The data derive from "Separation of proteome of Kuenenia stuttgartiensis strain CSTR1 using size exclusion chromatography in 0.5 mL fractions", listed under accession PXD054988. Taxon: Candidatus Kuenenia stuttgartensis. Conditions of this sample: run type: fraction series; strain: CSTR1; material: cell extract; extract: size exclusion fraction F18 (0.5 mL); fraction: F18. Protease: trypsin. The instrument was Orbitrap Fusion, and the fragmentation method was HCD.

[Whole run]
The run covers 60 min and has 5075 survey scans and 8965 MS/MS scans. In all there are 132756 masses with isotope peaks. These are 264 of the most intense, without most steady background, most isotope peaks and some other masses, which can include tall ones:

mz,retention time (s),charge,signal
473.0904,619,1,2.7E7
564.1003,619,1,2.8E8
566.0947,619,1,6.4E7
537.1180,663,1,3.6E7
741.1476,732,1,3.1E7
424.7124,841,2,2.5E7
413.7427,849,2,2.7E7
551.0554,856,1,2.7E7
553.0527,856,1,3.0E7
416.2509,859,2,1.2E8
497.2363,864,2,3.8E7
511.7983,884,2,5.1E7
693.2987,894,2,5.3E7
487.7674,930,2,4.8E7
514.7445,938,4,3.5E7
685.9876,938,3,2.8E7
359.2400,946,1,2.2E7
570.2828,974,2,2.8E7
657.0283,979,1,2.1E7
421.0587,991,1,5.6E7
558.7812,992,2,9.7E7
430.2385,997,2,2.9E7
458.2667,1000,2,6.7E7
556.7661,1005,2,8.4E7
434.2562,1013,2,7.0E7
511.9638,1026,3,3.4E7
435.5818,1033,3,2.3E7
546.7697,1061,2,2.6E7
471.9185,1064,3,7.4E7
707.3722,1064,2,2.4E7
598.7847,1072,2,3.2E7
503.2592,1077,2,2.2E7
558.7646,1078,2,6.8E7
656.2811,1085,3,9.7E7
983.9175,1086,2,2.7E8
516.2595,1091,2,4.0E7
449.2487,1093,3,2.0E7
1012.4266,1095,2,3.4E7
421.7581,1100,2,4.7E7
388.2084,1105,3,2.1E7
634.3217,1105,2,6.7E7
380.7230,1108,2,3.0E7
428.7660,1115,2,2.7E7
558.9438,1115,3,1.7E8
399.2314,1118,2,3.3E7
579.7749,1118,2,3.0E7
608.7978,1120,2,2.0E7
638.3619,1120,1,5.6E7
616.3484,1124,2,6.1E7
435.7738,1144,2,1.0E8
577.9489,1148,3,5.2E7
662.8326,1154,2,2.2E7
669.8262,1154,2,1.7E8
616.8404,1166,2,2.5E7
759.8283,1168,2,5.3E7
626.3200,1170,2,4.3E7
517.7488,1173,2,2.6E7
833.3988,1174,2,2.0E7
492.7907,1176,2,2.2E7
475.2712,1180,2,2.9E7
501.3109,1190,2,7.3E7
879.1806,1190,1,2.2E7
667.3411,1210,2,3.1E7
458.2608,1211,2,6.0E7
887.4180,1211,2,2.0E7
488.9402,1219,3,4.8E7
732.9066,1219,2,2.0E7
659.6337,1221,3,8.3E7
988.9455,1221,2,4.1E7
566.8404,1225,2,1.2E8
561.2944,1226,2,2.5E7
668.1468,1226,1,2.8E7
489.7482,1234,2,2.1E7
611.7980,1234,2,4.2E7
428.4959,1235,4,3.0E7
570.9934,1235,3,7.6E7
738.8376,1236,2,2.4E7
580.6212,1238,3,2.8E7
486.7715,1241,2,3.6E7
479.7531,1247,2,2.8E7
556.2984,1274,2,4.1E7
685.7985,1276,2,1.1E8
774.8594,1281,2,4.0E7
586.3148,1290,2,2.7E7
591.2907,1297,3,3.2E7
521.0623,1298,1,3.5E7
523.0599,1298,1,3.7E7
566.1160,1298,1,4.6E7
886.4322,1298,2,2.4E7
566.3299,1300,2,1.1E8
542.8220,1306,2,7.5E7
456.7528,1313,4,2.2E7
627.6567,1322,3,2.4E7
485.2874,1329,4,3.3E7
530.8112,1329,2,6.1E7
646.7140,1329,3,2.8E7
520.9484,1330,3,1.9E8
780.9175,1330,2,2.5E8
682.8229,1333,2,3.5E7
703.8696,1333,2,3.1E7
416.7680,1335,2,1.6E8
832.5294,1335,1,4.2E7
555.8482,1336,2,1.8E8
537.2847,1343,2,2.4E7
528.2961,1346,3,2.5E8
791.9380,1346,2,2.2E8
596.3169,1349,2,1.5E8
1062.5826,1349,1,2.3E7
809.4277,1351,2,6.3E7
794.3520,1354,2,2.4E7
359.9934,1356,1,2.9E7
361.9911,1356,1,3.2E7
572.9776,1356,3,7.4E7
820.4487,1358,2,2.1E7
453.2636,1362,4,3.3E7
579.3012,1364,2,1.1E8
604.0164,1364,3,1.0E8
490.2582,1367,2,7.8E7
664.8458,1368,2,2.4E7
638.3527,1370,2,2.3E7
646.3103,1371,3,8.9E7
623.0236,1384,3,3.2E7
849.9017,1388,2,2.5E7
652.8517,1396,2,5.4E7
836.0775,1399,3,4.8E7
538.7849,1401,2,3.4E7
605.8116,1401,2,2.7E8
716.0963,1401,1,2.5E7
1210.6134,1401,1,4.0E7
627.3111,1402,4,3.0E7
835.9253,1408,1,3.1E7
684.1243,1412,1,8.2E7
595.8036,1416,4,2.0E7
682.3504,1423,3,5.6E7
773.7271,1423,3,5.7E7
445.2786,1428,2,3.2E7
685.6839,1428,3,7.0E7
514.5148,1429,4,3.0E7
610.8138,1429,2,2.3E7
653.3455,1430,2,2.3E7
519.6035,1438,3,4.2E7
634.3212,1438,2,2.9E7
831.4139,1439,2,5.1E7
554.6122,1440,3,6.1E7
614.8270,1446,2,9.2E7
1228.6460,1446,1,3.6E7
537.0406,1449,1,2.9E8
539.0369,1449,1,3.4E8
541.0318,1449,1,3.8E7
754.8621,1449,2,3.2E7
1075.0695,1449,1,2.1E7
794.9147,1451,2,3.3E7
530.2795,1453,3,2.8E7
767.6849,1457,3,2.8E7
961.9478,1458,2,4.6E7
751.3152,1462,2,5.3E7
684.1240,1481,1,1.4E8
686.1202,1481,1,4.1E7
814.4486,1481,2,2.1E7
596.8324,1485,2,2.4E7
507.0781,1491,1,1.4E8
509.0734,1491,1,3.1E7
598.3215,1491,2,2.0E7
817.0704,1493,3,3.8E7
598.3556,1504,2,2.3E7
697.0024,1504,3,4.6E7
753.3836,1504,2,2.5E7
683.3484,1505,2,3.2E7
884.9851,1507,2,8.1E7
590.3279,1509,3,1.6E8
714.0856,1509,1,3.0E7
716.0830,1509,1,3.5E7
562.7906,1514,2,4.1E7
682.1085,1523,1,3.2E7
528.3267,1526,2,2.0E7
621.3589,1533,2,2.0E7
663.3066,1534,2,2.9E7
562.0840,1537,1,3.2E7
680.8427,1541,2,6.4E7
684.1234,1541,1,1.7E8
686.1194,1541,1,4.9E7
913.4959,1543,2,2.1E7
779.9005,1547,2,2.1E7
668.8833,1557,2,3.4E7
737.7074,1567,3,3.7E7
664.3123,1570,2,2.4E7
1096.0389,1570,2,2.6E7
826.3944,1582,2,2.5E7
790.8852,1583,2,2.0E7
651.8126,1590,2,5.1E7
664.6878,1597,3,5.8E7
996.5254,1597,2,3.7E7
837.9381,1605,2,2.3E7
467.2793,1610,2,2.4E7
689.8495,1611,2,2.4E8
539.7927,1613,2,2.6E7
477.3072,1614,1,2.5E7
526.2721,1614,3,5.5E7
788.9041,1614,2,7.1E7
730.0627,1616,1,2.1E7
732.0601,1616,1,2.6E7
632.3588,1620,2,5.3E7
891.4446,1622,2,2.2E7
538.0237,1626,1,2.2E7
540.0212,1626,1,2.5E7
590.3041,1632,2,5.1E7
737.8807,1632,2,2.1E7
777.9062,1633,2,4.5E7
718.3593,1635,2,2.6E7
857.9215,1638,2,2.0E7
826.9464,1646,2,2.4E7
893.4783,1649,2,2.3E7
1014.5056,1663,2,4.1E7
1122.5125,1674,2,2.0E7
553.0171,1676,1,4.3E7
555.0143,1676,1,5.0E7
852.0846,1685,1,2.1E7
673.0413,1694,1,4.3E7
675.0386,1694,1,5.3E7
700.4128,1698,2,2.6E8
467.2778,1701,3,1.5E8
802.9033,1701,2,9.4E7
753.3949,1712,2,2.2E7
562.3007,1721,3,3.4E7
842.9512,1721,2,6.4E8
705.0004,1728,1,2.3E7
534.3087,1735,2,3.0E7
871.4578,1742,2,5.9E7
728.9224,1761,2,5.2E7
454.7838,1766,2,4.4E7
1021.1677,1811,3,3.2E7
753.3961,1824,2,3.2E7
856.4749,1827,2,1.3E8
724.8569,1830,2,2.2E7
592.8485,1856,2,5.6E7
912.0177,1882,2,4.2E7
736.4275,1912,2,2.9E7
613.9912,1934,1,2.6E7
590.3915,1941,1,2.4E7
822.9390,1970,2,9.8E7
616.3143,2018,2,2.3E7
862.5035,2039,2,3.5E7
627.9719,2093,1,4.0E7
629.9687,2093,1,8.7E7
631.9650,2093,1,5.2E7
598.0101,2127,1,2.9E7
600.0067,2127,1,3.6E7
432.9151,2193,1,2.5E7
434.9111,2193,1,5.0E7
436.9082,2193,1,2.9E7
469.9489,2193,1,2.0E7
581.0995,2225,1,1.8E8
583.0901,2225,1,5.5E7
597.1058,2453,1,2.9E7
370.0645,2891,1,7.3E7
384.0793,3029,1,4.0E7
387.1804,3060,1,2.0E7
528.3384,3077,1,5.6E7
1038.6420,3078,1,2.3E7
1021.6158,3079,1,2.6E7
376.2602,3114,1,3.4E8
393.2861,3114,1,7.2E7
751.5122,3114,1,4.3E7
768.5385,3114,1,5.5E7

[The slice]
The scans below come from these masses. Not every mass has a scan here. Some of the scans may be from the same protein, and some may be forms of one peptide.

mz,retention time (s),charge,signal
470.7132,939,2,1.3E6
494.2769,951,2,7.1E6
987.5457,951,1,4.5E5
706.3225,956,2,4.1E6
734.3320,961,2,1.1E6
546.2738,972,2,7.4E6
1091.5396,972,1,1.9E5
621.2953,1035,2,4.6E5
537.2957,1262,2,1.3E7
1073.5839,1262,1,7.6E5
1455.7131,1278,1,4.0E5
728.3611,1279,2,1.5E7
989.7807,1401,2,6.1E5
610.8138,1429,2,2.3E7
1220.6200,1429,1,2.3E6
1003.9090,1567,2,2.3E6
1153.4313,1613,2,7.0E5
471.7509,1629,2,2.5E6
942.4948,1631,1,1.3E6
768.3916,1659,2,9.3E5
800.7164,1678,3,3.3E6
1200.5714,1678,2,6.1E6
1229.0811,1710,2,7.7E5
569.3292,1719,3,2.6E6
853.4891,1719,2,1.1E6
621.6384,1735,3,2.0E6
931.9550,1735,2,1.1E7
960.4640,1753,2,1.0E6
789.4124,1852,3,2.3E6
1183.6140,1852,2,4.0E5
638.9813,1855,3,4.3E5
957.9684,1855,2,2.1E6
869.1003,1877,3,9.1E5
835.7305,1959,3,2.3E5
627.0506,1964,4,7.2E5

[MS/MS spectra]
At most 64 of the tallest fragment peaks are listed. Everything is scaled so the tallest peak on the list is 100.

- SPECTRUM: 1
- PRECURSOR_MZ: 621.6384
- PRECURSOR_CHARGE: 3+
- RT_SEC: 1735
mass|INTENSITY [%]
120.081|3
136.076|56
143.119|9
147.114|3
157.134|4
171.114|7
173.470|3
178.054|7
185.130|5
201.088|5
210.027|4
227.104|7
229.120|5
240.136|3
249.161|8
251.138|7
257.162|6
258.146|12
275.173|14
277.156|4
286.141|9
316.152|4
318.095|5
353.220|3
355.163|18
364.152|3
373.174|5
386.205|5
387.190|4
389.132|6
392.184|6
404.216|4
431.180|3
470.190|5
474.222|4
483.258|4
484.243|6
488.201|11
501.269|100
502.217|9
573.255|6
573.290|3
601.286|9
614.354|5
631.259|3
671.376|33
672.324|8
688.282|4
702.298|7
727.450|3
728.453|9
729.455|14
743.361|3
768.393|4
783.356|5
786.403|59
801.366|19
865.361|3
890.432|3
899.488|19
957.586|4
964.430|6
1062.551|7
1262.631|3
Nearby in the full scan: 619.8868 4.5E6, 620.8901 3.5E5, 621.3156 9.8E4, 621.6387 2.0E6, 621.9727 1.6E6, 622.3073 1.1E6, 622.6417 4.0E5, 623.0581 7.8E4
Assigned peaks: y1 147.114, y2 275.173, y3 404.216, y4 501.269, y4(2+) 251.138, y5 614.354, y6 671.376, y7 786.403, y8 899.488, y9 1062.551, y11 1262.631, b2 171.114, b3 286.141, b4 373.174, b5 488.201, b6 601.286, b7 672.324, b8 801.366, b9 964.430, y2-H2O 257.162, y3-H2O 386.205, y3-NH3 387.190, y4-H2O 483.258, y4-NH3 484.243, y7-H2O 768.393, b4-H2O 355.163, b5-H2O 470.190, b8-H2O 783.356, a2 143.119, a3 258.146, a6 573.290, int. IA-CO 157.134, int. IA 185.130, int. AE 201.088, int. PE 227.104, int. DI 229.120, int. YL-CO 249.161, int. YL 277.156, int. SDI 316.152, int. DSD 318.095, int. AEY 364.152, int. ADSD 389.132, int. YLD 392.184, int. DSDI 431.180, imm(Y) 136.076
Sequences that fit:
  VADSDIAEYLDGLPEQK (confidence 99%)
Source protein: Nitrogen fixation protein NifU (nifU, Q1Q2D7, Kuenenia stuttgartiensis)

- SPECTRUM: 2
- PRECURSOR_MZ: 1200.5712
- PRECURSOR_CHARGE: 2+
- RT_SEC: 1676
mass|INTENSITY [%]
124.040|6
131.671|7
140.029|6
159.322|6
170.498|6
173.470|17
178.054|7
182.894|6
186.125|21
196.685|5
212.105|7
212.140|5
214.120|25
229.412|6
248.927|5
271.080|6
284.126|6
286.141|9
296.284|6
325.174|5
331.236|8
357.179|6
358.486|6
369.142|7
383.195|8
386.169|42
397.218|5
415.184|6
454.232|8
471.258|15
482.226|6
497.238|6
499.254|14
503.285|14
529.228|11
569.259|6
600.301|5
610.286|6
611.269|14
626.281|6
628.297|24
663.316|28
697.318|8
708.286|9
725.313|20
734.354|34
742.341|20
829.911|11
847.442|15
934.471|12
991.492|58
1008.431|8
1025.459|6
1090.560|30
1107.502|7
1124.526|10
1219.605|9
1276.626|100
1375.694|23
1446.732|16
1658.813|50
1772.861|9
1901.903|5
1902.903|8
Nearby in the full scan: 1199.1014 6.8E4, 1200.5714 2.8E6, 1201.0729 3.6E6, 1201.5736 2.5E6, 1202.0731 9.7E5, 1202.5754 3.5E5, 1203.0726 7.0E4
Assigned peaks: y3 331.236, y5 503.285, y6 663.316, y7 734.354, y8 847.442, y9 934.471, y10 991.492, y11 1090.560, y12 1219.605, y13 1276.626, y14 1375.694, y15 1446.732, y17 1658.813, y17(2+) 829.911, y18 1772.861, y19 1901.903, b2 214.120, b4 386.169, b5 499.254, b6 628.297, b7 742.341, b10 1025.459, b11 1124.526, b4-NH3 369.142, b5-NH3 482.226, b6-H2O 610.286, b6-NH3 611.269, b7-NH3 725.313, b10-NH3 1008.431, b11-NH3 1107.502, a2 186.125, a5 471.258, a6 600.301, int. NP 212.105, int. PDA 284.126, int. GDI 286.141, int. IEN 357.179, int. PDAV 383.195, int. GDIE 415.184, int. IENP 454.232, int. PDAVGE 569.259, y19 isotope 1902.903
Sequences that fit:
  NVGDIENPDAVGEVGSLAC(+57.02)GDALK (confidence 99%)
Source protein: Nitrogen fixation protein NifU (nifU, Q1Q2D7, Kuenenia stuttgartiensis)

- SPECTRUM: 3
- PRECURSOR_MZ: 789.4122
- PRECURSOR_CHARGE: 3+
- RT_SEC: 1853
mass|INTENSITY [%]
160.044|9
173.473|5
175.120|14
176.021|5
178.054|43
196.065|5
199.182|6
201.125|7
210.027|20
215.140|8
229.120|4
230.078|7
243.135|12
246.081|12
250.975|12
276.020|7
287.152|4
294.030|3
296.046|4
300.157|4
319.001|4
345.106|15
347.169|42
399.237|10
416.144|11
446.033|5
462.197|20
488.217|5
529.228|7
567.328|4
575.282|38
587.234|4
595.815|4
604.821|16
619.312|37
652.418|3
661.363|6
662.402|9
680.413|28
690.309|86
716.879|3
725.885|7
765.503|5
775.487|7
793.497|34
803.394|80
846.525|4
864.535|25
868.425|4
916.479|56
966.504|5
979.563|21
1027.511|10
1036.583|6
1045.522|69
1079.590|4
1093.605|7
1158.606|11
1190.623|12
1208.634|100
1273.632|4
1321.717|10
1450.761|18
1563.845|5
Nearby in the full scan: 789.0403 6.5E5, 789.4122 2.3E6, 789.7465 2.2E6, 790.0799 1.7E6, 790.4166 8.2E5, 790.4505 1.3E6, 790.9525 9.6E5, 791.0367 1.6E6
Assigned peaks: y1 175.120, y3 347.169, y4 462.197, y5 575.282, y6 690.309, y7 803.394, y8 916.479, y9 1045.522, y10 1158.606, y11 1273.632, b2 243.135, b3 399.237, b5 567.328, b6 680.413, b7 793.497, b8 864.535, b9 979.563, b10 1036.583, b11 1093.605, b12 1208.634, b12(2+) 604.821, b13 1321.717, b13(2+) 661.363, b14 1450.761, b14(2+) 725.885, b15 1563.845, y9-H2O 1027.511, b6-H2O 662.402, b7-H2O 775.487, b8-H2O 846.525, b12-H2O 1190.623, b12-H2O(2+) 595.815, b14-H2O(2+) 716.879, a2 215.140, a6 652.418, a7 765.503, int. DI-CO 201.125, int. DI 229.120, int. DGG 230.078, int. LAD 300.157, int. DGGD 345.106
Sequences that fit:
  EIRPALLADGGDIELIDIDGDR (confidence 99%)
Source protein: Nitrogen fixation protein NifU (nifU, Q1Q2D7, Kuenenia stuttgartiensis)

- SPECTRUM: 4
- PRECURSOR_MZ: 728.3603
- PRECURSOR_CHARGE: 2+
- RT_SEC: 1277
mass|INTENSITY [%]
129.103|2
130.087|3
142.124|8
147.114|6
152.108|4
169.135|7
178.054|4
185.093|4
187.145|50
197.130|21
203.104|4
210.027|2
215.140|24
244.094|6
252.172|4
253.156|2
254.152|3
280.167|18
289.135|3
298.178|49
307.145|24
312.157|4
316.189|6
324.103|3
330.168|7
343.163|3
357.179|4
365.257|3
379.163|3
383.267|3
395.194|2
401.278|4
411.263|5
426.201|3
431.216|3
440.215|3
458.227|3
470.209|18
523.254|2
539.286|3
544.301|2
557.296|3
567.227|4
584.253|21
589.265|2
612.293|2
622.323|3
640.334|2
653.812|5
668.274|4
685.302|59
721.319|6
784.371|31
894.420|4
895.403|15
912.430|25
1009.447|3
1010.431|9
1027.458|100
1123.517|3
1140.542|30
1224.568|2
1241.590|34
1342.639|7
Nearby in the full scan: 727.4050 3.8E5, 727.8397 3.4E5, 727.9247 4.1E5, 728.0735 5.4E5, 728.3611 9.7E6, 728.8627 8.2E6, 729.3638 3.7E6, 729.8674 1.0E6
Assigned peaks: y1 147.114, y2 307.145, y3 470.209, y4 584.253, y5 685.302, y6 784.371, y7 912.430, y8 1027.458, y9 1140.542, y10 1241.590, y11 1342.639, b2 215.140, b3 316.189, b5 544.301, y1-H2O 129.103, y1-NH3 130.087, y2-H2O 289.135, y4-NH3 567.227, y5-NH3 668.274, y7-H2O 894.420, y7-NH3 895.403, y8-H2O 1009.447, y8-NH3 1010.431, y9-NH3 1123.517, y10-NH3 1224.568, y10-H2O(2+) 612.293, b2-H2O 197.130, b3-H2O 298.178, b4-H2O 411.263, a2 187.145, int. TT-H2O 185.093, int. TT 203.104, int. DQ 244.094, int. TID-H2O 312.157, int. YC(+57.02) 324.103, int. TID 330.168, int. DQV 343.163, int. IDQ 357.179, int. TNY 379.163, int. TTID 431.216, int. TIDQ 458.227
Sequences that fit:
  LTTIDQVTNYC(+57.02)K (confidence 99%)
Source protein: Nitrogen fixation protein NifU (nifU, Q1Q2D7, Kuenenia stuttgartiensis)

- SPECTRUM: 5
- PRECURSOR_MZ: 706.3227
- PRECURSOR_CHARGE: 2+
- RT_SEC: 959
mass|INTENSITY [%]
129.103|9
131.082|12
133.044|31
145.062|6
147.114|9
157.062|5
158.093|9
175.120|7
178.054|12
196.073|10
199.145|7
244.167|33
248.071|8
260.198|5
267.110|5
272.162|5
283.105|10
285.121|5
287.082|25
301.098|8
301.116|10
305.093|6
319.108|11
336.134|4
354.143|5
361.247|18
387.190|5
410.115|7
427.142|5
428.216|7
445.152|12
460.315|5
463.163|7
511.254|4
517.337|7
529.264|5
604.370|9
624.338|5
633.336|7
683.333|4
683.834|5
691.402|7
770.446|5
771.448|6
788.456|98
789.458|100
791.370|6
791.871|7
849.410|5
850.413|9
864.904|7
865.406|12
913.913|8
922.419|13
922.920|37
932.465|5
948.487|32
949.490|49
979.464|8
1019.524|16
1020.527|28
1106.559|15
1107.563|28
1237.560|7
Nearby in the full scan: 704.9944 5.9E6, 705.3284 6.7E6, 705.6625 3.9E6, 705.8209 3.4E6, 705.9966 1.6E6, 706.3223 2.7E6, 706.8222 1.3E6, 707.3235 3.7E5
Assigned peaks: y1 147.114, y2 260.198, y3 361.247, y4 460.315, y5 517.337, y6 604.370, y7 691.402, y8 788.456, y9 948.487, y10 1019.524, y11 1106.559, b2 145.062, b3 305.093, b5 463.163, y1-H2O 129.103, y8-H2O 770.446, b3-H2O 287.082, b5-H2O 445.152, int. C(+57.02)SA-H2O 301.098, int. C(+57.02)SA 319.108, int. PSSGV 428.216, int. PSSGVT 529.264, imm(C(cam)) 133.044, y8-H2O isotope 771.448, y8 isotope 789.458, y9 isotope 949.490, y10 isotope 1020.527, y11 isotope 1107.563
Sequences that fit:
  GSC(+57.02)SAC(+57.02)PSSGVTLK at M+1 (confidence 99%)
Source protein: Nitrogen fixation protein NifU (nifU, Q1Q2D7, Kuenenia stuttgartiensis)

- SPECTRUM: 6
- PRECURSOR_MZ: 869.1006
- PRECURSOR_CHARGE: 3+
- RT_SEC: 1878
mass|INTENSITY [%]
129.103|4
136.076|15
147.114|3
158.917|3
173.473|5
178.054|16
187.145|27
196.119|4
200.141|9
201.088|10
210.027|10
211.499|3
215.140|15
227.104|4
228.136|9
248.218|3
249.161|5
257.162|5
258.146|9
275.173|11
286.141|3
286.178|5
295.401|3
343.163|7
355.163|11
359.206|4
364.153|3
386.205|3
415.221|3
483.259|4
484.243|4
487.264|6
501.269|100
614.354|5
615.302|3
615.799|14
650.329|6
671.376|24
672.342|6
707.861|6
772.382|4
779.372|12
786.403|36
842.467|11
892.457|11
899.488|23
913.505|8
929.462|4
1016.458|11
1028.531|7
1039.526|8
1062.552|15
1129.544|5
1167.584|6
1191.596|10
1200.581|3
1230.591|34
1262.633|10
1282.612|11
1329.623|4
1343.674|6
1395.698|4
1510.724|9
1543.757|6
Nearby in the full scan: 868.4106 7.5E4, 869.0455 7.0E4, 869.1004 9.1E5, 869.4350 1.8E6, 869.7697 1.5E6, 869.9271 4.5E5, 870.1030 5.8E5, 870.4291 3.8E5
Relative to scan 1, this peptide measures about 742.39 Da heavier. Recurring here: that scan's y2, y4, y5, y6, y7, y8, y9 and y11. Shifted by that mass: scan 1's b2 to 913.505 (b9 here), b3 to 1028.531 (b10 here), b5 to 1230.591 (b12 here), b6 to 1343.674 (b13 here), b8 to 1543.757 (b15 here).
Assigned peaks: y1 147.114, y2 275.173, y4 501.269, y5 614.354, y6 671.376, y7 786.403, y8 899.488, y9 1062.552, y10 1191.596, y11 1262.633, b2 215.140, b3 286.178, b4 415.221, b6 615.302, b8 842.467, b9 913.505, b10 1028.531, b12 1230.591, b12(2+) 615.799, b13 1343.674, b13(2+) 672.342, b14(2+) 707.861, b15 1543.757, b15(2+) 772.382, y1-H2O 129.103, y2-H2O 257.162, y2-NH3 258.146, y3-H2O 386.205, y4-H2O 483.259, y4-NH3 484.243, a2 187.145, int. AE 201.088, int. PE 227.104, int. VAD 286.141, int. PEQ 355.163, int. AEY 364.153, imm(Y) 136.076
Sequences that fit:
  TIAEAEKVADSDIAEYLDGLPEQK (confidence 99%)
Source protein: Nitrogen fixation protein NifU (nifU, Q1Q2D7, Kuenenia stuttgartiensis)

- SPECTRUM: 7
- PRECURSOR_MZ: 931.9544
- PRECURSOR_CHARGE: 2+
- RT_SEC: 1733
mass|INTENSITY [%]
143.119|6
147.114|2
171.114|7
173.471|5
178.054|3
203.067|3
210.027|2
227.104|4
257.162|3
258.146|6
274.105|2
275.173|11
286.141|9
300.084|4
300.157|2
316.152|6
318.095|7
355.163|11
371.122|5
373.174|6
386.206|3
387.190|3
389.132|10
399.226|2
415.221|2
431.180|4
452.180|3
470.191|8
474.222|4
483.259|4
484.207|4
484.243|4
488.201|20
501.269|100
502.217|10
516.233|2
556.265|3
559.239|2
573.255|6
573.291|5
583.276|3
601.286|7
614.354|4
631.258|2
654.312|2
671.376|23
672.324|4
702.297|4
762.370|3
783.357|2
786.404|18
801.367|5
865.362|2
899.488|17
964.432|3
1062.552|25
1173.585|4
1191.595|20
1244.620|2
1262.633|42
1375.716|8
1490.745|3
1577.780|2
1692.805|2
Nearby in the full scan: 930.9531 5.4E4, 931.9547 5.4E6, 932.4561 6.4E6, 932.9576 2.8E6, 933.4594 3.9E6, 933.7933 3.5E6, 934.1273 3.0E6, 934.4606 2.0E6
Same neutral mass as scan 1, at another charge and at about the same time. Shared peaks include scan 1's y2, y4, y5, y6, y7, y8, y9 and y11.
Assigned peaks: y1 147.114, y2 275.173, y4 501.269, y5 614.354, y6 671.376, y7 786.404, y8 899.488, y9 1062.552, y10 1191.595, y11 1262.633, y12 1375.716, y13 1490.745, y14 1577.780, y15 1692.805, b2 171.114, b3 286.141, b4 373.174, b5 488.201, b6 601.286, b7 672.324, b8 801.367, b9 964.432, y2-H2O 257.162, y3-H2O 386.206, y3-NH3 387.190, y4-H2O 483.259, y4-NH3 484.243, y10-H2O 1173.585, y11-H2O 1244.620, b4-H2O 355.163, b5-H2O 470.191, b6-H2O 583.276, b7-H2O 654.312, b8-H2O 783.357, a2 143.119, a3 258.146, a6 573.291, int. DS 203.067, int. PE 227.104, int. ADS 274.105, int. DSD-H2O 300.084, int. DIA 300.157, int. SDI 316.152, int. DSD 318.095, int. ADSD 389.132, int. LDGL 399.226, int. DSDI 431.180
Sequences that fit:
  VADSDIAEYLDGLPEQK (confidence 99%)
Source protein: Nitrogen fixation protein NifU (nifU, Q1Q2D7, Kuenenia stuttgartiensis)

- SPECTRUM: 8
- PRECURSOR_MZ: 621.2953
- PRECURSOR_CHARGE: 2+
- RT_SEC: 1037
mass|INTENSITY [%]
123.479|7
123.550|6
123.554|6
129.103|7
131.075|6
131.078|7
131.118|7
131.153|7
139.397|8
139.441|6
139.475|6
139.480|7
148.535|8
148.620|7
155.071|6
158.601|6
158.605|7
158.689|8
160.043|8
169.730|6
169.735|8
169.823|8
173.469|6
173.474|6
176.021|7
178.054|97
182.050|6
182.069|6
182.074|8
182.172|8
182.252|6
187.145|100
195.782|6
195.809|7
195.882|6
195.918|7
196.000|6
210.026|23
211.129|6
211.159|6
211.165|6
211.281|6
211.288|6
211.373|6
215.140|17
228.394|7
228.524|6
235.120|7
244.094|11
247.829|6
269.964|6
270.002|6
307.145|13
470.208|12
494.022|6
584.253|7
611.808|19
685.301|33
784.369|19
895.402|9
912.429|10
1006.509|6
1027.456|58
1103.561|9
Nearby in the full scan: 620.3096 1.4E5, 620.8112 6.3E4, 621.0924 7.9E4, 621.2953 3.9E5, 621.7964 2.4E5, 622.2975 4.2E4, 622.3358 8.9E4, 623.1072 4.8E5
Relative to scan 4, this peptide measures about 214.13 Da lighter. Shared peaks include that scan's y2, y3, y4, y5, y6, y7 and y8.
Assigned peaks: y2 307.145, y3 470.208, y4 584.253, y5 685.301, y6 784.369, y7 912.429, y8 1027.456, b2 215.140, y1-H2O 129.103, y7-NH3 895.402, a2 187.145
Sequences that fit:
  TIDQVTNYC(+57.02)K (confidence 99%)
Source protein: Nitrogen fixation protein NifU (nifU, Q1Q2D7, Kuenenia stuttgartiensis)

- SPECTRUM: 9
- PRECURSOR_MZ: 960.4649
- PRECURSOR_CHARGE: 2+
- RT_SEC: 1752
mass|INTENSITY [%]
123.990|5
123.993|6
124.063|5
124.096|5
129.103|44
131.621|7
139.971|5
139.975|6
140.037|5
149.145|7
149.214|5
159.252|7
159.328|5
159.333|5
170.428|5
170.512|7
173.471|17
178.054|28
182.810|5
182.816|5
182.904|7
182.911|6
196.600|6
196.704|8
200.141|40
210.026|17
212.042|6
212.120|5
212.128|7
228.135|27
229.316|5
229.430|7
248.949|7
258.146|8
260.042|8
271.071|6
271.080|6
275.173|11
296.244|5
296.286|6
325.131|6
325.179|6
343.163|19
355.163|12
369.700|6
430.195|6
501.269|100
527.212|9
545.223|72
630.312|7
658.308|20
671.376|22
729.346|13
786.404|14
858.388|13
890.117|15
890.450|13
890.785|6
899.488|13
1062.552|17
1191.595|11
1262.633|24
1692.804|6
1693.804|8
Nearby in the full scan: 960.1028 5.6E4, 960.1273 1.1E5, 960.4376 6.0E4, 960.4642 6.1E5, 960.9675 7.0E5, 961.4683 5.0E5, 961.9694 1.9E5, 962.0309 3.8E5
Against scan 7, this peptide measures about 57.02 Da heavier. The peaks in common include that scan's y4, y6, y7, y8, y9, y10, y11 and y15. Moved by the same mass: that scan's b2 to 228.135, b3 to 343.163, b4 to 430.195, b5 to 545.223, b6 to 658.308.
Assigned peaks: y2 275.173, y4 501.269, y6 671.376, y7 786.404, y8 899.488, y9 1062.552, y10 1191.595, y11 1262.633, y15 1692.804, b2 228.135, b3 343.163, b4 430.195, b5 545.223, b6 658.308, b7 729.346, b8 858.388, y2-NH3 258.146, b5-H2O 527.212, a1 129.103, a2 200.141, a6 630.312, int. PEQ 355.163, y15 isotope 1693.804
Sequences that fit:
  (+57.02)-VADSDIAEYLDGLPEQK (confidence 75%)
  something unlisted (confidence 25%)
Source protein: Nitrogen fixation protein NifU (nifU, Q1Q2D7, Kuenenia stuttgartiensis), if the peptide is right

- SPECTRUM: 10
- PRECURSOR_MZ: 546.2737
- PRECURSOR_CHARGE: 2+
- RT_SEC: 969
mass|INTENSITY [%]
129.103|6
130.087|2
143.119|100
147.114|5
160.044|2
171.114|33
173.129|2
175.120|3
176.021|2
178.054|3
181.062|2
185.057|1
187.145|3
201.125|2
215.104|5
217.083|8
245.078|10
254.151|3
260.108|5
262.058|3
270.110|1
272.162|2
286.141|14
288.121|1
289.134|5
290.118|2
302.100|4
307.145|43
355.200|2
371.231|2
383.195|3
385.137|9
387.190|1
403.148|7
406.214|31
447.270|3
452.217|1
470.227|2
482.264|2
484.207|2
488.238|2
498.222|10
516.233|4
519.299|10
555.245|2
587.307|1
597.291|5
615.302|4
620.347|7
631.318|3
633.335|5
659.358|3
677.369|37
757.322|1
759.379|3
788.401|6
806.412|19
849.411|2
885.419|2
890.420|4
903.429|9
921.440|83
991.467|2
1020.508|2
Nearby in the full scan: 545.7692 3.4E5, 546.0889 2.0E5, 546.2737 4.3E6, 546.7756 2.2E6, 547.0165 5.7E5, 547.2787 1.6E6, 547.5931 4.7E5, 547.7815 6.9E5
Assigned peaks: y1 147.114, y2 307.145, y3 406.214, y4 519.299, y5 620.347, y6 677.369, y7 806.412, y8 921.440, y9 1020.508, b2 171.114, b3 286.141, y1-H2O 129.103, y1-NH3 130.087, y2-H2O 289.134, y2-NH3 290.118, y6-H2O 659.358, y7-H2O 788.401, y8-H2O 903.429, y8-H2O(2+) 452.217, b6-H2O 555.245, a2 143.119, int. VD 215.104, int. DE-CO 217.083, int. DE 245.078, int. GTI-H2O 254.151, int. VC(+57.02) 260.108, int. EGT-H2O 270.110, int. GTI 272.162, int. EGT 288.121, int. DEG 302.100, int. GTIV 371.231, int. DEGT 403.148
Sequences that fit:
  AVDEGTIVC(+57.02)K (confidence 99%)
Source protein: Nitrogen fixation protein NifU (nifU, Q1Q2D7, Kuenenia stuttgartiensis)

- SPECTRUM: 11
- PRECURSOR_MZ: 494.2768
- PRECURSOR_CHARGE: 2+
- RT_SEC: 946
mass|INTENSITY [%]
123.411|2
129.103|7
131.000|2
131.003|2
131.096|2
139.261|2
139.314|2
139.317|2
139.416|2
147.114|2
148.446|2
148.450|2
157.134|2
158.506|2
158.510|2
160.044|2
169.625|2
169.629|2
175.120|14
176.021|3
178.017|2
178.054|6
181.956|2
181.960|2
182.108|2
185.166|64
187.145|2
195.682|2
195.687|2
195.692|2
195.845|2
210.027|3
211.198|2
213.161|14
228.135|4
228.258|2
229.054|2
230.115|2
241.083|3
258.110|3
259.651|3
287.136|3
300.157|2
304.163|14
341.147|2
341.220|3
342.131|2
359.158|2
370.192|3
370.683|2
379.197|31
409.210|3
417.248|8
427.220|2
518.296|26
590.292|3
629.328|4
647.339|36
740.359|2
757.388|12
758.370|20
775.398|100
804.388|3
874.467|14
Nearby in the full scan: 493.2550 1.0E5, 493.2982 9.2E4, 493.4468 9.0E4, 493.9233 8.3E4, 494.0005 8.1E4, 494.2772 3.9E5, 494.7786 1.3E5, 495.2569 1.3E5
Assigned peaks: y1 175.120, y2 304.163, y3 417.248, y4 518.296, y4(2+) 259.651, y5 647.339, y6 775.398, y7 874.467, b2 213.161, b3 341.220, y2-NH3 287.136, y5-H2O 629.328, y6-H2O 757.388, y6-NH3 758.370, y6-H2O(2+) 379.197, a2 185.166, int. VQ 228.135, int. QE-CO 230.115, int. QE 258.110, int. QET-H2O 341.147, int. QET 359.158
Sequences that fit:
  LVQETIER (confidence 99%)
Source protein: Nitrogen fixation protein NifU (nifU, Q1Q2D7, Kuenenia stuttgartiensis)

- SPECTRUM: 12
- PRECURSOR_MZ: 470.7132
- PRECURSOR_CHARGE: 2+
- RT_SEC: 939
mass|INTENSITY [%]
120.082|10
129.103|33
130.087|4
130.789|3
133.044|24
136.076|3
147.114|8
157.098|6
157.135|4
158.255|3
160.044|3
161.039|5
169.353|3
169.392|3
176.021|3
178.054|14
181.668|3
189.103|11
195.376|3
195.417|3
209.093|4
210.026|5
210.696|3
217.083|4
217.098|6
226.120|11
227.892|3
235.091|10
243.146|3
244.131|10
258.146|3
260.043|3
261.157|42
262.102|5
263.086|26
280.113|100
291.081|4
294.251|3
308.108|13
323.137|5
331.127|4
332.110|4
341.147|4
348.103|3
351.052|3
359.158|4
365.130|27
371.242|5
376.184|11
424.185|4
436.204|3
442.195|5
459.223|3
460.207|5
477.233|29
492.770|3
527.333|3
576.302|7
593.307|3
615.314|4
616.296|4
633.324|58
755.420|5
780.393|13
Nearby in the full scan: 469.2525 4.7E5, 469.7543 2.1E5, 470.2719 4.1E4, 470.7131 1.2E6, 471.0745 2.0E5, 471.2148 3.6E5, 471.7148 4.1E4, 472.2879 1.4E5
Assigned peaks: y1 147.114, y2 261.157, y3 376.184, y4 477.233, y5 576.302, y6 633.324, y7 780.393, b2 308.108, b3 365.130, y1-H2O 129.103, y1-NH3 130.087, y2-H2O 243.146, y2-NH3 244.131, y3-NH3 359.158, y4-H2O 459.223, y4-NH3 460.207, y6-H2O 615.314, y6-NH3 616.296, a1 133.044, a2 280.113, int. GV 157.098, int. TD 217.083, int. GVT 258.146, int. TDN 331.127, imm(F) 120.082
Sequences that fit:
  C(+57.02)FGVTDNK (confidence 99%)
Source protein: Nitrogen fixation protein NifU (nifU, Q1Q2D7, Kuenenia stuttgartiensis)

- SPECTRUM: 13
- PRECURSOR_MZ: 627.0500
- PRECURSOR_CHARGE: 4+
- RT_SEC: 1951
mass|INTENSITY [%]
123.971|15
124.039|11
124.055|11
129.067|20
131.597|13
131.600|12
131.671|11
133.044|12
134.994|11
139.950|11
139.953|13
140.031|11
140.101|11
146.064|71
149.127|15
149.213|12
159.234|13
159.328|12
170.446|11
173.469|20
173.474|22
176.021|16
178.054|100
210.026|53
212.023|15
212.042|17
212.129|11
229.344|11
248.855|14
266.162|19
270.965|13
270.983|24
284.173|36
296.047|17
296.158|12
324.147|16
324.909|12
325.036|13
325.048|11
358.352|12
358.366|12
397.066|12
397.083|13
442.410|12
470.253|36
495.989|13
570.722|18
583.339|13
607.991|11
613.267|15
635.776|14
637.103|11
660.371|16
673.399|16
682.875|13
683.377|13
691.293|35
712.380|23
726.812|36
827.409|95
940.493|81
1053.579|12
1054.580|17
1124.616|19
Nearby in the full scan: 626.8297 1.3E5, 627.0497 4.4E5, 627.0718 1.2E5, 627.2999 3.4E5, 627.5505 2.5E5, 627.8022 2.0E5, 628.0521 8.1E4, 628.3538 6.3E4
Assigned peaks: y2 284.173, y3 470.253, y4 583.339, y5 712.380, y6 827.409, y7 940.493, y8 1053.579, y9 1124.616, y11(2+) 683.377, b2 129.067, b11(2+) 570.722, b13(2+) 691.293, b14(2+) 726.812, y2-H2O 266.162, imm(C(cam)) 133.044
Sequences that fit:
  AGGGC(+57.02)QSC(+57.02)HPQIQAIIDEIWHK (confidence 90%)
Source protein: Nitrogen fixation protein NifU (nifU, Q1Q2D7, Kuenenia stuttgartiensis)

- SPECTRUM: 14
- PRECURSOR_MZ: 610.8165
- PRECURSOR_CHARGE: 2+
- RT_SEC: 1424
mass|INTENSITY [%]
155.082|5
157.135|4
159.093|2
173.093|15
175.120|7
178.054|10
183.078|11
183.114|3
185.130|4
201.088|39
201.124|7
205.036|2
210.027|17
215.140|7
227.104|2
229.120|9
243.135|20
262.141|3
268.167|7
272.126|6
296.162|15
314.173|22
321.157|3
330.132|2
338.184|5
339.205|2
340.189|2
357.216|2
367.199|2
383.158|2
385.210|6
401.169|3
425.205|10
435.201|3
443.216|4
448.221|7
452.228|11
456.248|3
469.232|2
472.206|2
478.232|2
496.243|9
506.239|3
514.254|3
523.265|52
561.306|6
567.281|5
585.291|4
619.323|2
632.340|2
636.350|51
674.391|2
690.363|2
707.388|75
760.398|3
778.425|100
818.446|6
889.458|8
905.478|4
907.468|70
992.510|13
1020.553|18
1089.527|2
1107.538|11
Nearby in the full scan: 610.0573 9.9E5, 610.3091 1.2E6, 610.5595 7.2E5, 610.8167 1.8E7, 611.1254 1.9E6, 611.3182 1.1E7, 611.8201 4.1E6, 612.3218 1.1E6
Assigned peaks: y1 175.120, y2 338.184, y3 452.228, y4 523.265, y5 636.350, y6 707.388, y7 778.425, y8 907.468, y9 1020.553, b2 201.088, b3 314.173, b4 443.216, b5 514.254, b6 585.291, y2-NH3 321.157, y3-NH3 435.201, y4-NH3 506.239, y5-NH3 619.323, y6-NH3 690.363, y8-H2O 889.458, b2-H2O 183.078, b3-H2O 296.162, b4-H2O 425.205, b5-H2O 496.243, b6-H2O 567.281, a2 173.093, int. AL-CO 157.135, int. AL 185.130, int. LE-CO 215.140, int. LE 243.135, int. EAA 272.126, int. ALEA 385.210
Sequences that fit:
  EALEAAIANYR (confidence 99%)
Source protein: Nitrogen fixation protein NifU (nifU, Q1Q2D7, Kuenenia stuttgartiensis)

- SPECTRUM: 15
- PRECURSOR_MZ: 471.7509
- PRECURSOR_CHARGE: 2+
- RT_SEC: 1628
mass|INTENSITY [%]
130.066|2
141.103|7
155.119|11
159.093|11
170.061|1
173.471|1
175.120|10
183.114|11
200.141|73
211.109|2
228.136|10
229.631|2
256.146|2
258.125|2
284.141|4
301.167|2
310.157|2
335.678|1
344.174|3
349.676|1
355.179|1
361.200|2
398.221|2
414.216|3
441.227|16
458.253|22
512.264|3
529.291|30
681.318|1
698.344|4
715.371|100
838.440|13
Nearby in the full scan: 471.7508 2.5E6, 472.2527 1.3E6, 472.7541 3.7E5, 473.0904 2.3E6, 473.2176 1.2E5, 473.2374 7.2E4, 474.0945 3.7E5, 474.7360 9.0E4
Assigned peaks: y1 175.120, y2 361.200, y3 458.253, y4 529.291, y5 715.371, b2 228.136, b3 414.216, y2-NH3 344.174, y3-NH3 441.227, y4-NH3 512.264, y5-NH3 698.344, y5-NH3(2+) 349.676, b2-NH3 211.109, a2 200.141, int. PW-CO 256.146, int. WA 258.125, int. PW 284.141, int. WAP 355.179, imm(W) 159.093
Sequences that fit:
  NIWAPWR (confidence 99%)
Source protein: Putative bis(5'-nucleosyl)-tetraphosphatase (Asymmetrical) (KsCSTR_22280, Q1Q3B4, Kuenenia stuttgartiensis)

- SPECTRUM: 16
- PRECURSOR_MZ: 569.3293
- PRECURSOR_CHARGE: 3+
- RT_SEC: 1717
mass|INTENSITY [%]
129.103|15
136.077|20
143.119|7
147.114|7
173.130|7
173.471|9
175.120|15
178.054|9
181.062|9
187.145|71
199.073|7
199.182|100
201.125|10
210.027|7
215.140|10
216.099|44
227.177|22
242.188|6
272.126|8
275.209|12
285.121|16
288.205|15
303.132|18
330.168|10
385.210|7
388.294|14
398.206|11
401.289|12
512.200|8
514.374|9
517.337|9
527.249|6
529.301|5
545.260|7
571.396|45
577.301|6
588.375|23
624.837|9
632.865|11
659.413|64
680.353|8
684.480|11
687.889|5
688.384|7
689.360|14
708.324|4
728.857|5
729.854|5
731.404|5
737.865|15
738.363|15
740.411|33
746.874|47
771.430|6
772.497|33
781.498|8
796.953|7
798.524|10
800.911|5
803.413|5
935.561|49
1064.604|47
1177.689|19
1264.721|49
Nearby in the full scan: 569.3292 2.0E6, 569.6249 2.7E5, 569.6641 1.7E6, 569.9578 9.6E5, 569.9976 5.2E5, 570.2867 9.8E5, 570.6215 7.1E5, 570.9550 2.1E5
Assigned peaks: y1 147.114, y2 275.209, y3 388.294, y4 517.337, y5 588.375, y6 659.413, y7 772.497, y8 935.561, y9 1064.604, y10 1177.689, y11 1264.721, y11(2+) 632.865, y13(2+) 740.411, y14(2+) 796.953, b2 227.177, b5 529.301, b7 771.430, y1-H2O 129.103, y12-H2O(2+) 687.889, y12-NH3(2+) 688.384, y13-H2O(2+) 731.404, a2 199.182, int. IS-CO 173.130, int. IS 201.125, int. SQ 216.099, int. LK 242.188, int. AAE 272.126, int. SQS-H2O 285.121, int. SQS 303.132, int. SLE 330.168, int. IAAE 385.210, imm(Y) 136.077
Sequences that fit:
  IISQSLEYIAAELKK (confidence 99%)
Source protein: Putative bis(5'-nucleosyl)-tetraphosphatase (Asymmetrical) (KsCSTR_22280, Q1Q3B4, Kuenenia stuttgartiensis)

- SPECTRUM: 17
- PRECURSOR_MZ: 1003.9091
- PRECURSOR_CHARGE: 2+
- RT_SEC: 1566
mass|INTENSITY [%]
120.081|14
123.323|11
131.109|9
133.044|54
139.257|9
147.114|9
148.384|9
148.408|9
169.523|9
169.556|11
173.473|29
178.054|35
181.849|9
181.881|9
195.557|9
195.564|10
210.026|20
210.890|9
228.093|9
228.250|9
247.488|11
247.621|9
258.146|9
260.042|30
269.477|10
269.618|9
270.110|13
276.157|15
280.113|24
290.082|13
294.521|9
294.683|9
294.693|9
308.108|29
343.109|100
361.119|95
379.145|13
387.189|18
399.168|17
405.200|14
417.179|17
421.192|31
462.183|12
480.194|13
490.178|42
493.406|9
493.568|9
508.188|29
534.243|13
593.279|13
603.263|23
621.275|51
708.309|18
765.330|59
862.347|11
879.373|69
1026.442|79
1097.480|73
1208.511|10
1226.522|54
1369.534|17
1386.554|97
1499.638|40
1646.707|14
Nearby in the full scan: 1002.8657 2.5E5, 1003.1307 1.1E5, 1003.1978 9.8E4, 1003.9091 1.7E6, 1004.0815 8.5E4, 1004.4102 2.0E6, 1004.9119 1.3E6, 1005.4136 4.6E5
Assigned peaks: y1 147.114, y2 276.157, y3 405.200, y4 534.243, y6 708.309, y7 765.330, y8 879.373, y9 1026.442, y10 1097.480, y11 1226.522, y13 1499.638, y14 1646.707, b3 361.119, b4 508.188, b5 621.275, b12 1386.554, y2-H2O 258.146, y3-H2O 387.189, y8-NH3 862.347, y11-H2O 1208.511, b3-H2O 343.109, b4-H2O 490.178, b5-H2O 603.263, b12-NH3 1369.534, a4 480.194, a5 593.279, int. C(+57.02)F-CO 280.113, int. C(+57.02)E 290.082, int. C(+57.02)F 308.108, int. AC(+57.02)F 379.145, int. C(+57.02)FL 421.192, imm(F) 120.081, imm(C(cam)) 133.044
Sequences that fit:
  EAC(+57.02)FLC(+57.02)EAFNGSSEEEK (confidence 99%)
Source protein: Putative bis(5'-nucleosyl)-tetraphosphatase (Asymmetrical) (KsCSTR_22280, Q1Q3B4, Kuenenia stuttgartiensis)

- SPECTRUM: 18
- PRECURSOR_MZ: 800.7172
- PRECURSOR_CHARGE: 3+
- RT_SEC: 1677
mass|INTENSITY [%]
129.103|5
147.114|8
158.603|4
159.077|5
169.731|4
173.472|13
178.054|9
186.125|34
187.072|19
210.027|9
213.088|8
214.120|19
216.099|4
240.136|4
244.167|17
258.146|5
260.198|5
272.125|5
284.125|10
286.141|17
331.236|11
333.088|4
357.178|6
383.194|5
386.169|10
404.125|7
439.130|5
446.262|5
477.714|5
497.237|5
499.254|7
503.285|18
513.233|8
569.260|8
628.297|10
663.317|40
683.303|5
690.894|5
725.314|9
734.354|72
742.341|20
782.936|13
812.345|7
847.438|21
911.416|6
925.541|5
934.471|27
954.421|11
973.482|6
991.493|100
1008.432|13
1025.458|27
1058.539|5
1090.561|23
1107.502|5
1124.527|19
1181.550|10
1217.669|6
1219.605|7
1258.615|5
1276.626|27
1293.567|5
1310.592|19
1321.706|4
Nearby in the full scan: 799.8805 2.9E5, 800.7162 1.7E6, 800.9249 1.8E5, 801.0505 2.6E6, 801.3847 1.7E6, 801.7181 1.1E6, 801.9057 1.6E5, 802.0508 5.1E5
Same neutral mass as scan 2, at another charge and at about the same time. The peaks in common include scan 2's y6, y7, y8, y9, y10, y11, y12 and y13.
Assigned peaks: y1 147.114, y2 260.198, y3 331.236, y4 446.262, y5 503.285, y6 663.317, y7 734.354, y8 847.438, y9 934.471, y10 991.493, y11 1090.561, y12 1219.605, y13 1276.626, b2 214.120, b4 386.169, b5 499.254, b6 628.297, b7 742.341, b9 954.421, b10 1025.458, b11 1124.527, b12 1181.550, b13 1310.592, y1-H2O 129.103, y10-H2O 973.482, y13-H2O 1258.615, b7-NH3 725.314, b10-NH3 1008.432, b11-NH3 1107.502, b13-NH3 1293.567, a2 186.125, int. DA-CO 159.077, int. DA 187.072, int. PD 213.088, int. GSL-H2O 240.136, int. GSL 258.146, int. VGD 272.125, int. PDA 284.125, int. GDI 286.141, int. C(+57.02)GD 333.088, int. IEN 357.178, int. PDAV 383.194, int. AC(+57.02)GD 404.125, int. PDAVGE 569.260
Sequences that fit:
  NVGDIENPDAVGEVGSLAC(+57.02)GDALK (confidence 99%)
Source protein: Nitrogen fixation protein NifU (nifU, Q1Q2D7, Kuenenia stuttgartiensis)

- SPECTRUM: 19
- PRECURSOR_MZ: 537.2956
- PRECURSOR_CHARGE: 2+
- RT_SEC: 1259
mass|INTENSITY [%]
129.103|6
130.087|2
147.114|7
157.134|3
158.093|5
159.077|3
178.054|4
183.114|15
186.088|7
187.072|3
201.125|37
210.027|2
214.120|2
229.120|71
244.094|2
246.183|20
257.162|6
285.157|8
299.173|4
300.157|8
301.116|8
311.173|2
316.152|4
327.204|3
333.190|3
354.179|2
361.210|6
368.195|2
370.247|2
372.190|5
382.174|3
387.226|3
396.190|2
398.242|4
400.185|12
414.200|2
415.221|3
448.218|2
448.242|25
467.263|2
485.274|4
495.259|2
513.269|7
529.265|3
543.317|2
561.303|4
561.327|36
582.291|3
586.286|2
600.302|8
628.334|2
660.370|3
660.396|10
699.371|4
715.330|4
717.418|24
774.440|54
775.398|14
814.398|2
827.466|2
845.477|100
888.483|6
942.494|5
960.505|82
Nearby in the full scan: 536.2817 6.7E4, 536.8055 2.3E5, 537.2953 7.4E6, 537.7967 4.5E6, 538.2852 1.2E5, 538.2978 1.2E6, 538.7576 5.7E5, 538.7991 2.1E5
Assigned peaks: y1 147.114, y2 246.183, y3 361.210, y4 448.242, y5 561.327, y6 660.396, y7 717.418, y8 774.440, y9 845.477, y10 960.505, b2 229.120, b3 300.157, b5 414.200, b6 513.269, y1-H2O 129.103, y1-NH3 130.087, y5-H2O 543.317, y9-H2O 827.466, y10-H2O 942.494, b5-H2O 396.190, b6-H2O 495.259, a2 201.125, a6 485.274, int. DA-CO 159.077, int. AGG 186.088, int. DA 187.072, int. GGV 214.120, int. DAG 244.094, int. AGGV 285.157, int. DAGG 301.116, int. ISD 316.152, int. GGVI 327.204, int. VISD 415.221
Sequences that fit:
  IDAGGVISDVK (confidence 99%)
Source protein: Nitrogen fixation protein NifU (nifU, Q1Q2D7, Kuenenia stuttgartiensis)

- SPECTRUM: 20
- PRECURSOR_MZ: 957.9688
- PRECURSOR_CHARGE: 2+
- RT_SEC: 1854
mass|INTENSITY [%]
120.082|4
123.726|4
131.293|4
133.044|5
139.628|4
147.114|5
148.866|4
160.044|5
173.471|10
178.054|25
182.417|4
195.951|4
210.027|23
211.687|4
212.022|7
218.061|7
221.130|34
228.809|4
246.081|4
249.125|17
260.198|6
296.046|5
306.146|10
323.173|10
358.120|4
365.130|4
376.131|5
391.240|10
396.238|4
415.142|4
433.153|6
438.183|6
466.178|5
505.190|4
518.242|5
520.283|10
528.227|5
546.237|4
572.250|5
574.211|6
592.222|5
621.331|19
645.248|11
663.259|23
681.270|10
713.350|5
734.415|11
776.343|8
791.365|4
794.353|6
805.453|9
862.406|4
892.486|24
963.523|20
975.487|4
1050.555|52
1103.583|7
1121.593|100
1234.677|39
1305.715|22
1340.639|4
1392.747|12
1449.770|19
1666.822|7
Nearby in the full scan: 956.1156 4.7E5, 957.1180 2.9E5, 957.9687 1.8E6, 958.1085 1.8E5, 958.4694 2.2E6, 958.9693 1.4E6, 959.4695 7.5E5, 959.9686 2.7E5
Assigned peaks: y1 147.114, y2 260.198, y3 391.240, y4 520.283, y5 621.331, y6 734.415, y7 805.453, y8 892.486, y9 963.523, y10 1050.555, y11 1121.593, y12 1234.677, y13 1305.715, y14 1392.747, y15 1449.770, y17 1666.822, b2 249.125, b3 306.146, b4 466.178, b7 681.270, b8 794.353, y11-H2O 1103.583, b5-H2O 505.190, b6-H2O 592.222, b7-H2O 663.259, b8-H2O 776.343, a2 221.130, a4 438.183, int. GC(+57.02) 218.061, int. FGC(+57.02) 365.130, int. C(+57.02)GSA 376.131, imm(F) 120.082, imm(C(cam)) 133.044
Sequences that fit:
  TFGC(+57.02)GSAIASASALTEMIK (confidence 99%)
Source protein: Nitrogen fixation protein NifU (nifU, Q1Q2D7, Kuenenia stuttgartiensis)

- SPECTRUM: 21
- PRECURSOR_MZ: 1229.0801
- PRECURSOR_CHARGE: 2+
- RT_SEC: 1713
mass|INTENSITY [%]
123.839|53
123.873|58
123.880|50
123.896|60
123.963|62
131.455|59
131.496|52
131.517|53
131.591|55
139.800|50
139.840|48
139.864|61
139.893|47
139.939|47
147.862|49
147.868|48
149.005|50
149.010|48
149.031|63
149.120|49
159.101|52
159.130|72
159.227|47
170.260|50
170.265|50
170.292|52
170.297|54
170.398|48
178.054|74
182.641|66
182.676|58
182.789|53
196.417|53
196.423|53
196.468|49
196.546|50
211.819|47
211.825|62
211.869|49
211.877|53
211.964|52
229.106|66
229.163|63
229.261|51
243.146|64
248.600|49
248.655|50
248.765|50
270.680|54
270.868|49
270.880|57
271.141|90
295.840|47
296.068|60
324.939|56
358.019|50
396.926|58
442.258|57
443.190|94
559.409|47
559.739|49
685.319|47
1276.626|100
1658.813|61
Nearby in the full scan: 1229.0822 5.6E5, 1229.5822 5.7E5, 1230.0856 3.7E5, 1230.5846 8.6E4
Assigned peaks: y13 1276.626, y17 1658.813, b2 271.141, b4 443.190, b6 685.319, a2 243.146
Sequences that fit:
  (+57.02)-NVGDIENPDAVGEVGSLAC(+57.02)GDALK (confidence 35%)
  something unlisted (confidence 65%)
Source protein: Nitrogen fixation protein NifU (nifU, Q1Q2D7, Kuenenia stuttgartiensis), if the peptide is right

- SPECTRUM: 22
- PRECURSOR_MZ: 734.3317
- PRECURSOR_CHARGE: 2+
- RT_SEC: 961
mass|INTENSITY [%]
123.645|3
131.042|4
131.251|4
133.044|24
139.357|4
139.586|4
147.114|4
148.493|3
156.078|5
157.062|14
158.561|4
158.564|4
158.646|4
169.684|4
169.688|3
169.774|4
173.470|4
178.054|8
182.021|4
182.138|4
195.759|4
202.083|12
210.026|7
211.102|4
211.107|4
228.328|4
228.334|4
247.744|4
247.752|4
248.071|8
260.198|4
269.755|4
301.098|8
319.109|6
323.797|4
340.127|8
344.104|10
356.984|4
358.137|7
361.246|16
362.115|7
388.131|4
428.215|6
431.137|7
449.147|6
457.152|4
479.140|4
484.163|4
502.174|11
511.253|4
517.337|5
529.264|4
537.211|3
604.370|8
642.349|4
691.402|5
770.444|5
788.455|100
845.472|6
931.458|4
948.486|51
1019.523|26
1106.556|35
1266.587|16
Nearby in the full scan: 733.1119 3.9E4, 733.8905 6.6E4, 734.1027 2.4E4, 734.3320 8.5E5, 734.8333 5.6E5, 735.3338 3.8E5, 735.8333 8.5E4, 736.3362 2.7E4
Assigned peaks: y1 147.114, y2 260.198, y3 361.246, y5 517.337, y6 604.370, y7 691.402, y8 788.455, y9 948.486, y10 1019.523, y11 1106.556, y12 1266.587, b2 202.083, b3 362.115, b4 449.147, y8-H2O 770.444, y9-NH3 931.458, b3-H2O 344.104, b4-H2O 431.137, b5-H2O 502.174, int. SC(+57.02) 248.071, int. C(+57.02)SA-H2O 301.098, int. C(+57.02)SA 319.109, int. PSSGV 428.215, int. C(+57.02)SAC(+57.02) 479.140, int. PSSGVT 529.264, imm(C(cam)) 133.044
Sequences that fit:
  (+57.02)-GSC(+57.02)SAC(+57.02)PSSGVTLK (confidence 70%)
  something unlisted (confidence 30%)
Source protein: Nitrogen fixation protein NifU (nifU, Q1Q2D7, Kuenenia stuttgartiensis), if the peptide is right

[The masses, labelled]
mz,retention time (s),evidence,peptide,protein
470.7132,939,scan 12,C(+57.02)FGVTDNK,nifU
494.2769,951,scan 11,LVQETIER,nifU
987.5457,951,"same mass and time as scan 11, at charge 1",LVQETIER,nifU
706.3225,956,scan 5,GSC(+57.02)SAC(+57.02)PSSGVTLK at M+1,nifU
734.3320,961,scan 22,(+57.02)-GSC(+57.02)SAC(+57.02)PSSGVTLK (uncertain),"nifU, if the peptide is right"
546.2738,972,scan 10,AVDEGTIVC(+57.02)K,nifU
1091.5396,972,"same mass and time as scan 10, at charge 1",AVDEGTIVC(+57.02)K,nifU
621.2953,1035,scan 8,TIDQVTNYC(+57.02)K,nifU
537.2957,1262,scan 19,IDAGGVISDVK,nifU
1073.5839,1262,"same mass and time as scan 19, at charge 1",IDAGGVISDVK,nifU
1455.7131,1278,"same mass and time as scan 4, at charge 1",LTTIDQVTNYC(+57.02)K,nifU
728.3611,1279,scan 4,LTTIDQVTNYC(+57.02)K,nifU
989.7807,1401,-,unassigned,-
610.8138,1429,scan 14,EALEAAIANYR,nifU
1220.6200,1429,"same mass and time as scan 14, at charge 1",EALEAAIANYR,nifU
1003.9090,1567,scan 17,EAC(+57.02)FLC(+57.02)EAFNGSSEEEK,Putative bis(5'-nucleosyl)-tetraphosphatase (Asymmetrical) (Q1Q3B4)
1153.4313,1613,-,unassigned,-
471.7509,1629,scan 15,NIWAPWR,Putative bis(5'-nucleosyl)-tetraphosphatase (Asymmetrical) (Q1Q3B4)
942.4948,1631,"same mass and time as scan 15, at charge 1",NIWAPWR,Putative bis(5'-nucleosyl)-tetraphosphatase (Asymmetrical) (Q1Q3B4)
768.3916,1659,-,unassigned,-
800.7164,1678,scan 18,NVGDIENPDAVGEVGSLAC(+57.02)GDALK,nifU
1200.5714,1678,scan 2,NVGDIENPDAVGEVGSLAC(+57.02)GDALK,nifU
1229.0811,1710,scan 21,(+57.02)-NVGDIENPDAVGEVGSLAC(+57.02)GDALK (only a guess),"nifU, if the peptide is right"
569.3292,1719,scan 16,IISQSLEYIAAELKK,Putative bis(5'-nucleosyl)-tetraphosphatase (Asymmetrical) (Q1Q3B4)
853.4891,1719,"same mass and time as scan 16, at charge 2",IISQSLEYIAAELKK,Putative bis(5'-nucleosyl)-tetraphosphatase (Asymmetrical) (Q1Q3B4)
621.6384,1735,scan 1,VADSDIAEYLDGLPEQK,nifU
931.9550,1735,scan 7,VADSDIAEYLDGLPEQK,nifU
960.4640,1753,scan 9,(+57.02)-VADSDIAEYLDGLPEQK (uncertain),"nifU, if the peptide is right"
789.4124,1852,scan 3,EIRPALLADGGDIELIDIDGDR,nifU
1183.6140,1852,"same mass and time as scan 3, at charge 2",EIRPALLADGGDIELIDIDGDR,nifU
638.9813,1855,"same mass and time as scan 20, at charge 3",TFGC(+57.02)GSAIASASALTEMIK,nifU
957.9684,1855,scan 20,TFGC(+57.02)GSAIASASALTEMIK,nifU
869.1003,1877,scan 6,TIAEAEKVADSDIAEYLDGLPEQK,nifU
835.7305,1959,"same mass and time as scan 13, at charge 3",AGGGC(+57.02)QSC(+57.02)HPQIQAIIDEIWHK,nifU
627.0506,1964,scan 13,AGGGC(+57.02)QSC(+57.02)HPQIQAIIDEIWHK,nifU

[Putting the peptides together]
- Scans 1, 2, 3, 4, 5, 6, 7, 8, 10, 11, 12, 13, 14, 18, 19 and 20: 14 peptides of Nitrogen fixation protein NifU (nifU, Q1Q2D7, Kuenenia stuttgartiensis). These scans cover residues 17-40, 45-55, 58-76, 79-102, 111-121, 128-145, 155-188, 213-242 and 249-262 of its 284 residues. Scans 9, 21 and 22 may belong here too.
- Scans 15, 16 and 17: 3 peptides of Putative bis(5'-nucleosyl)-tetraphosphatase (Asymmetrical) (KsCSTR_22280, Q1Q3B4, Kuenenia stuttgartiensis). These scans cover residues 3-9, 20-36 and 142-156 of its 161 residues.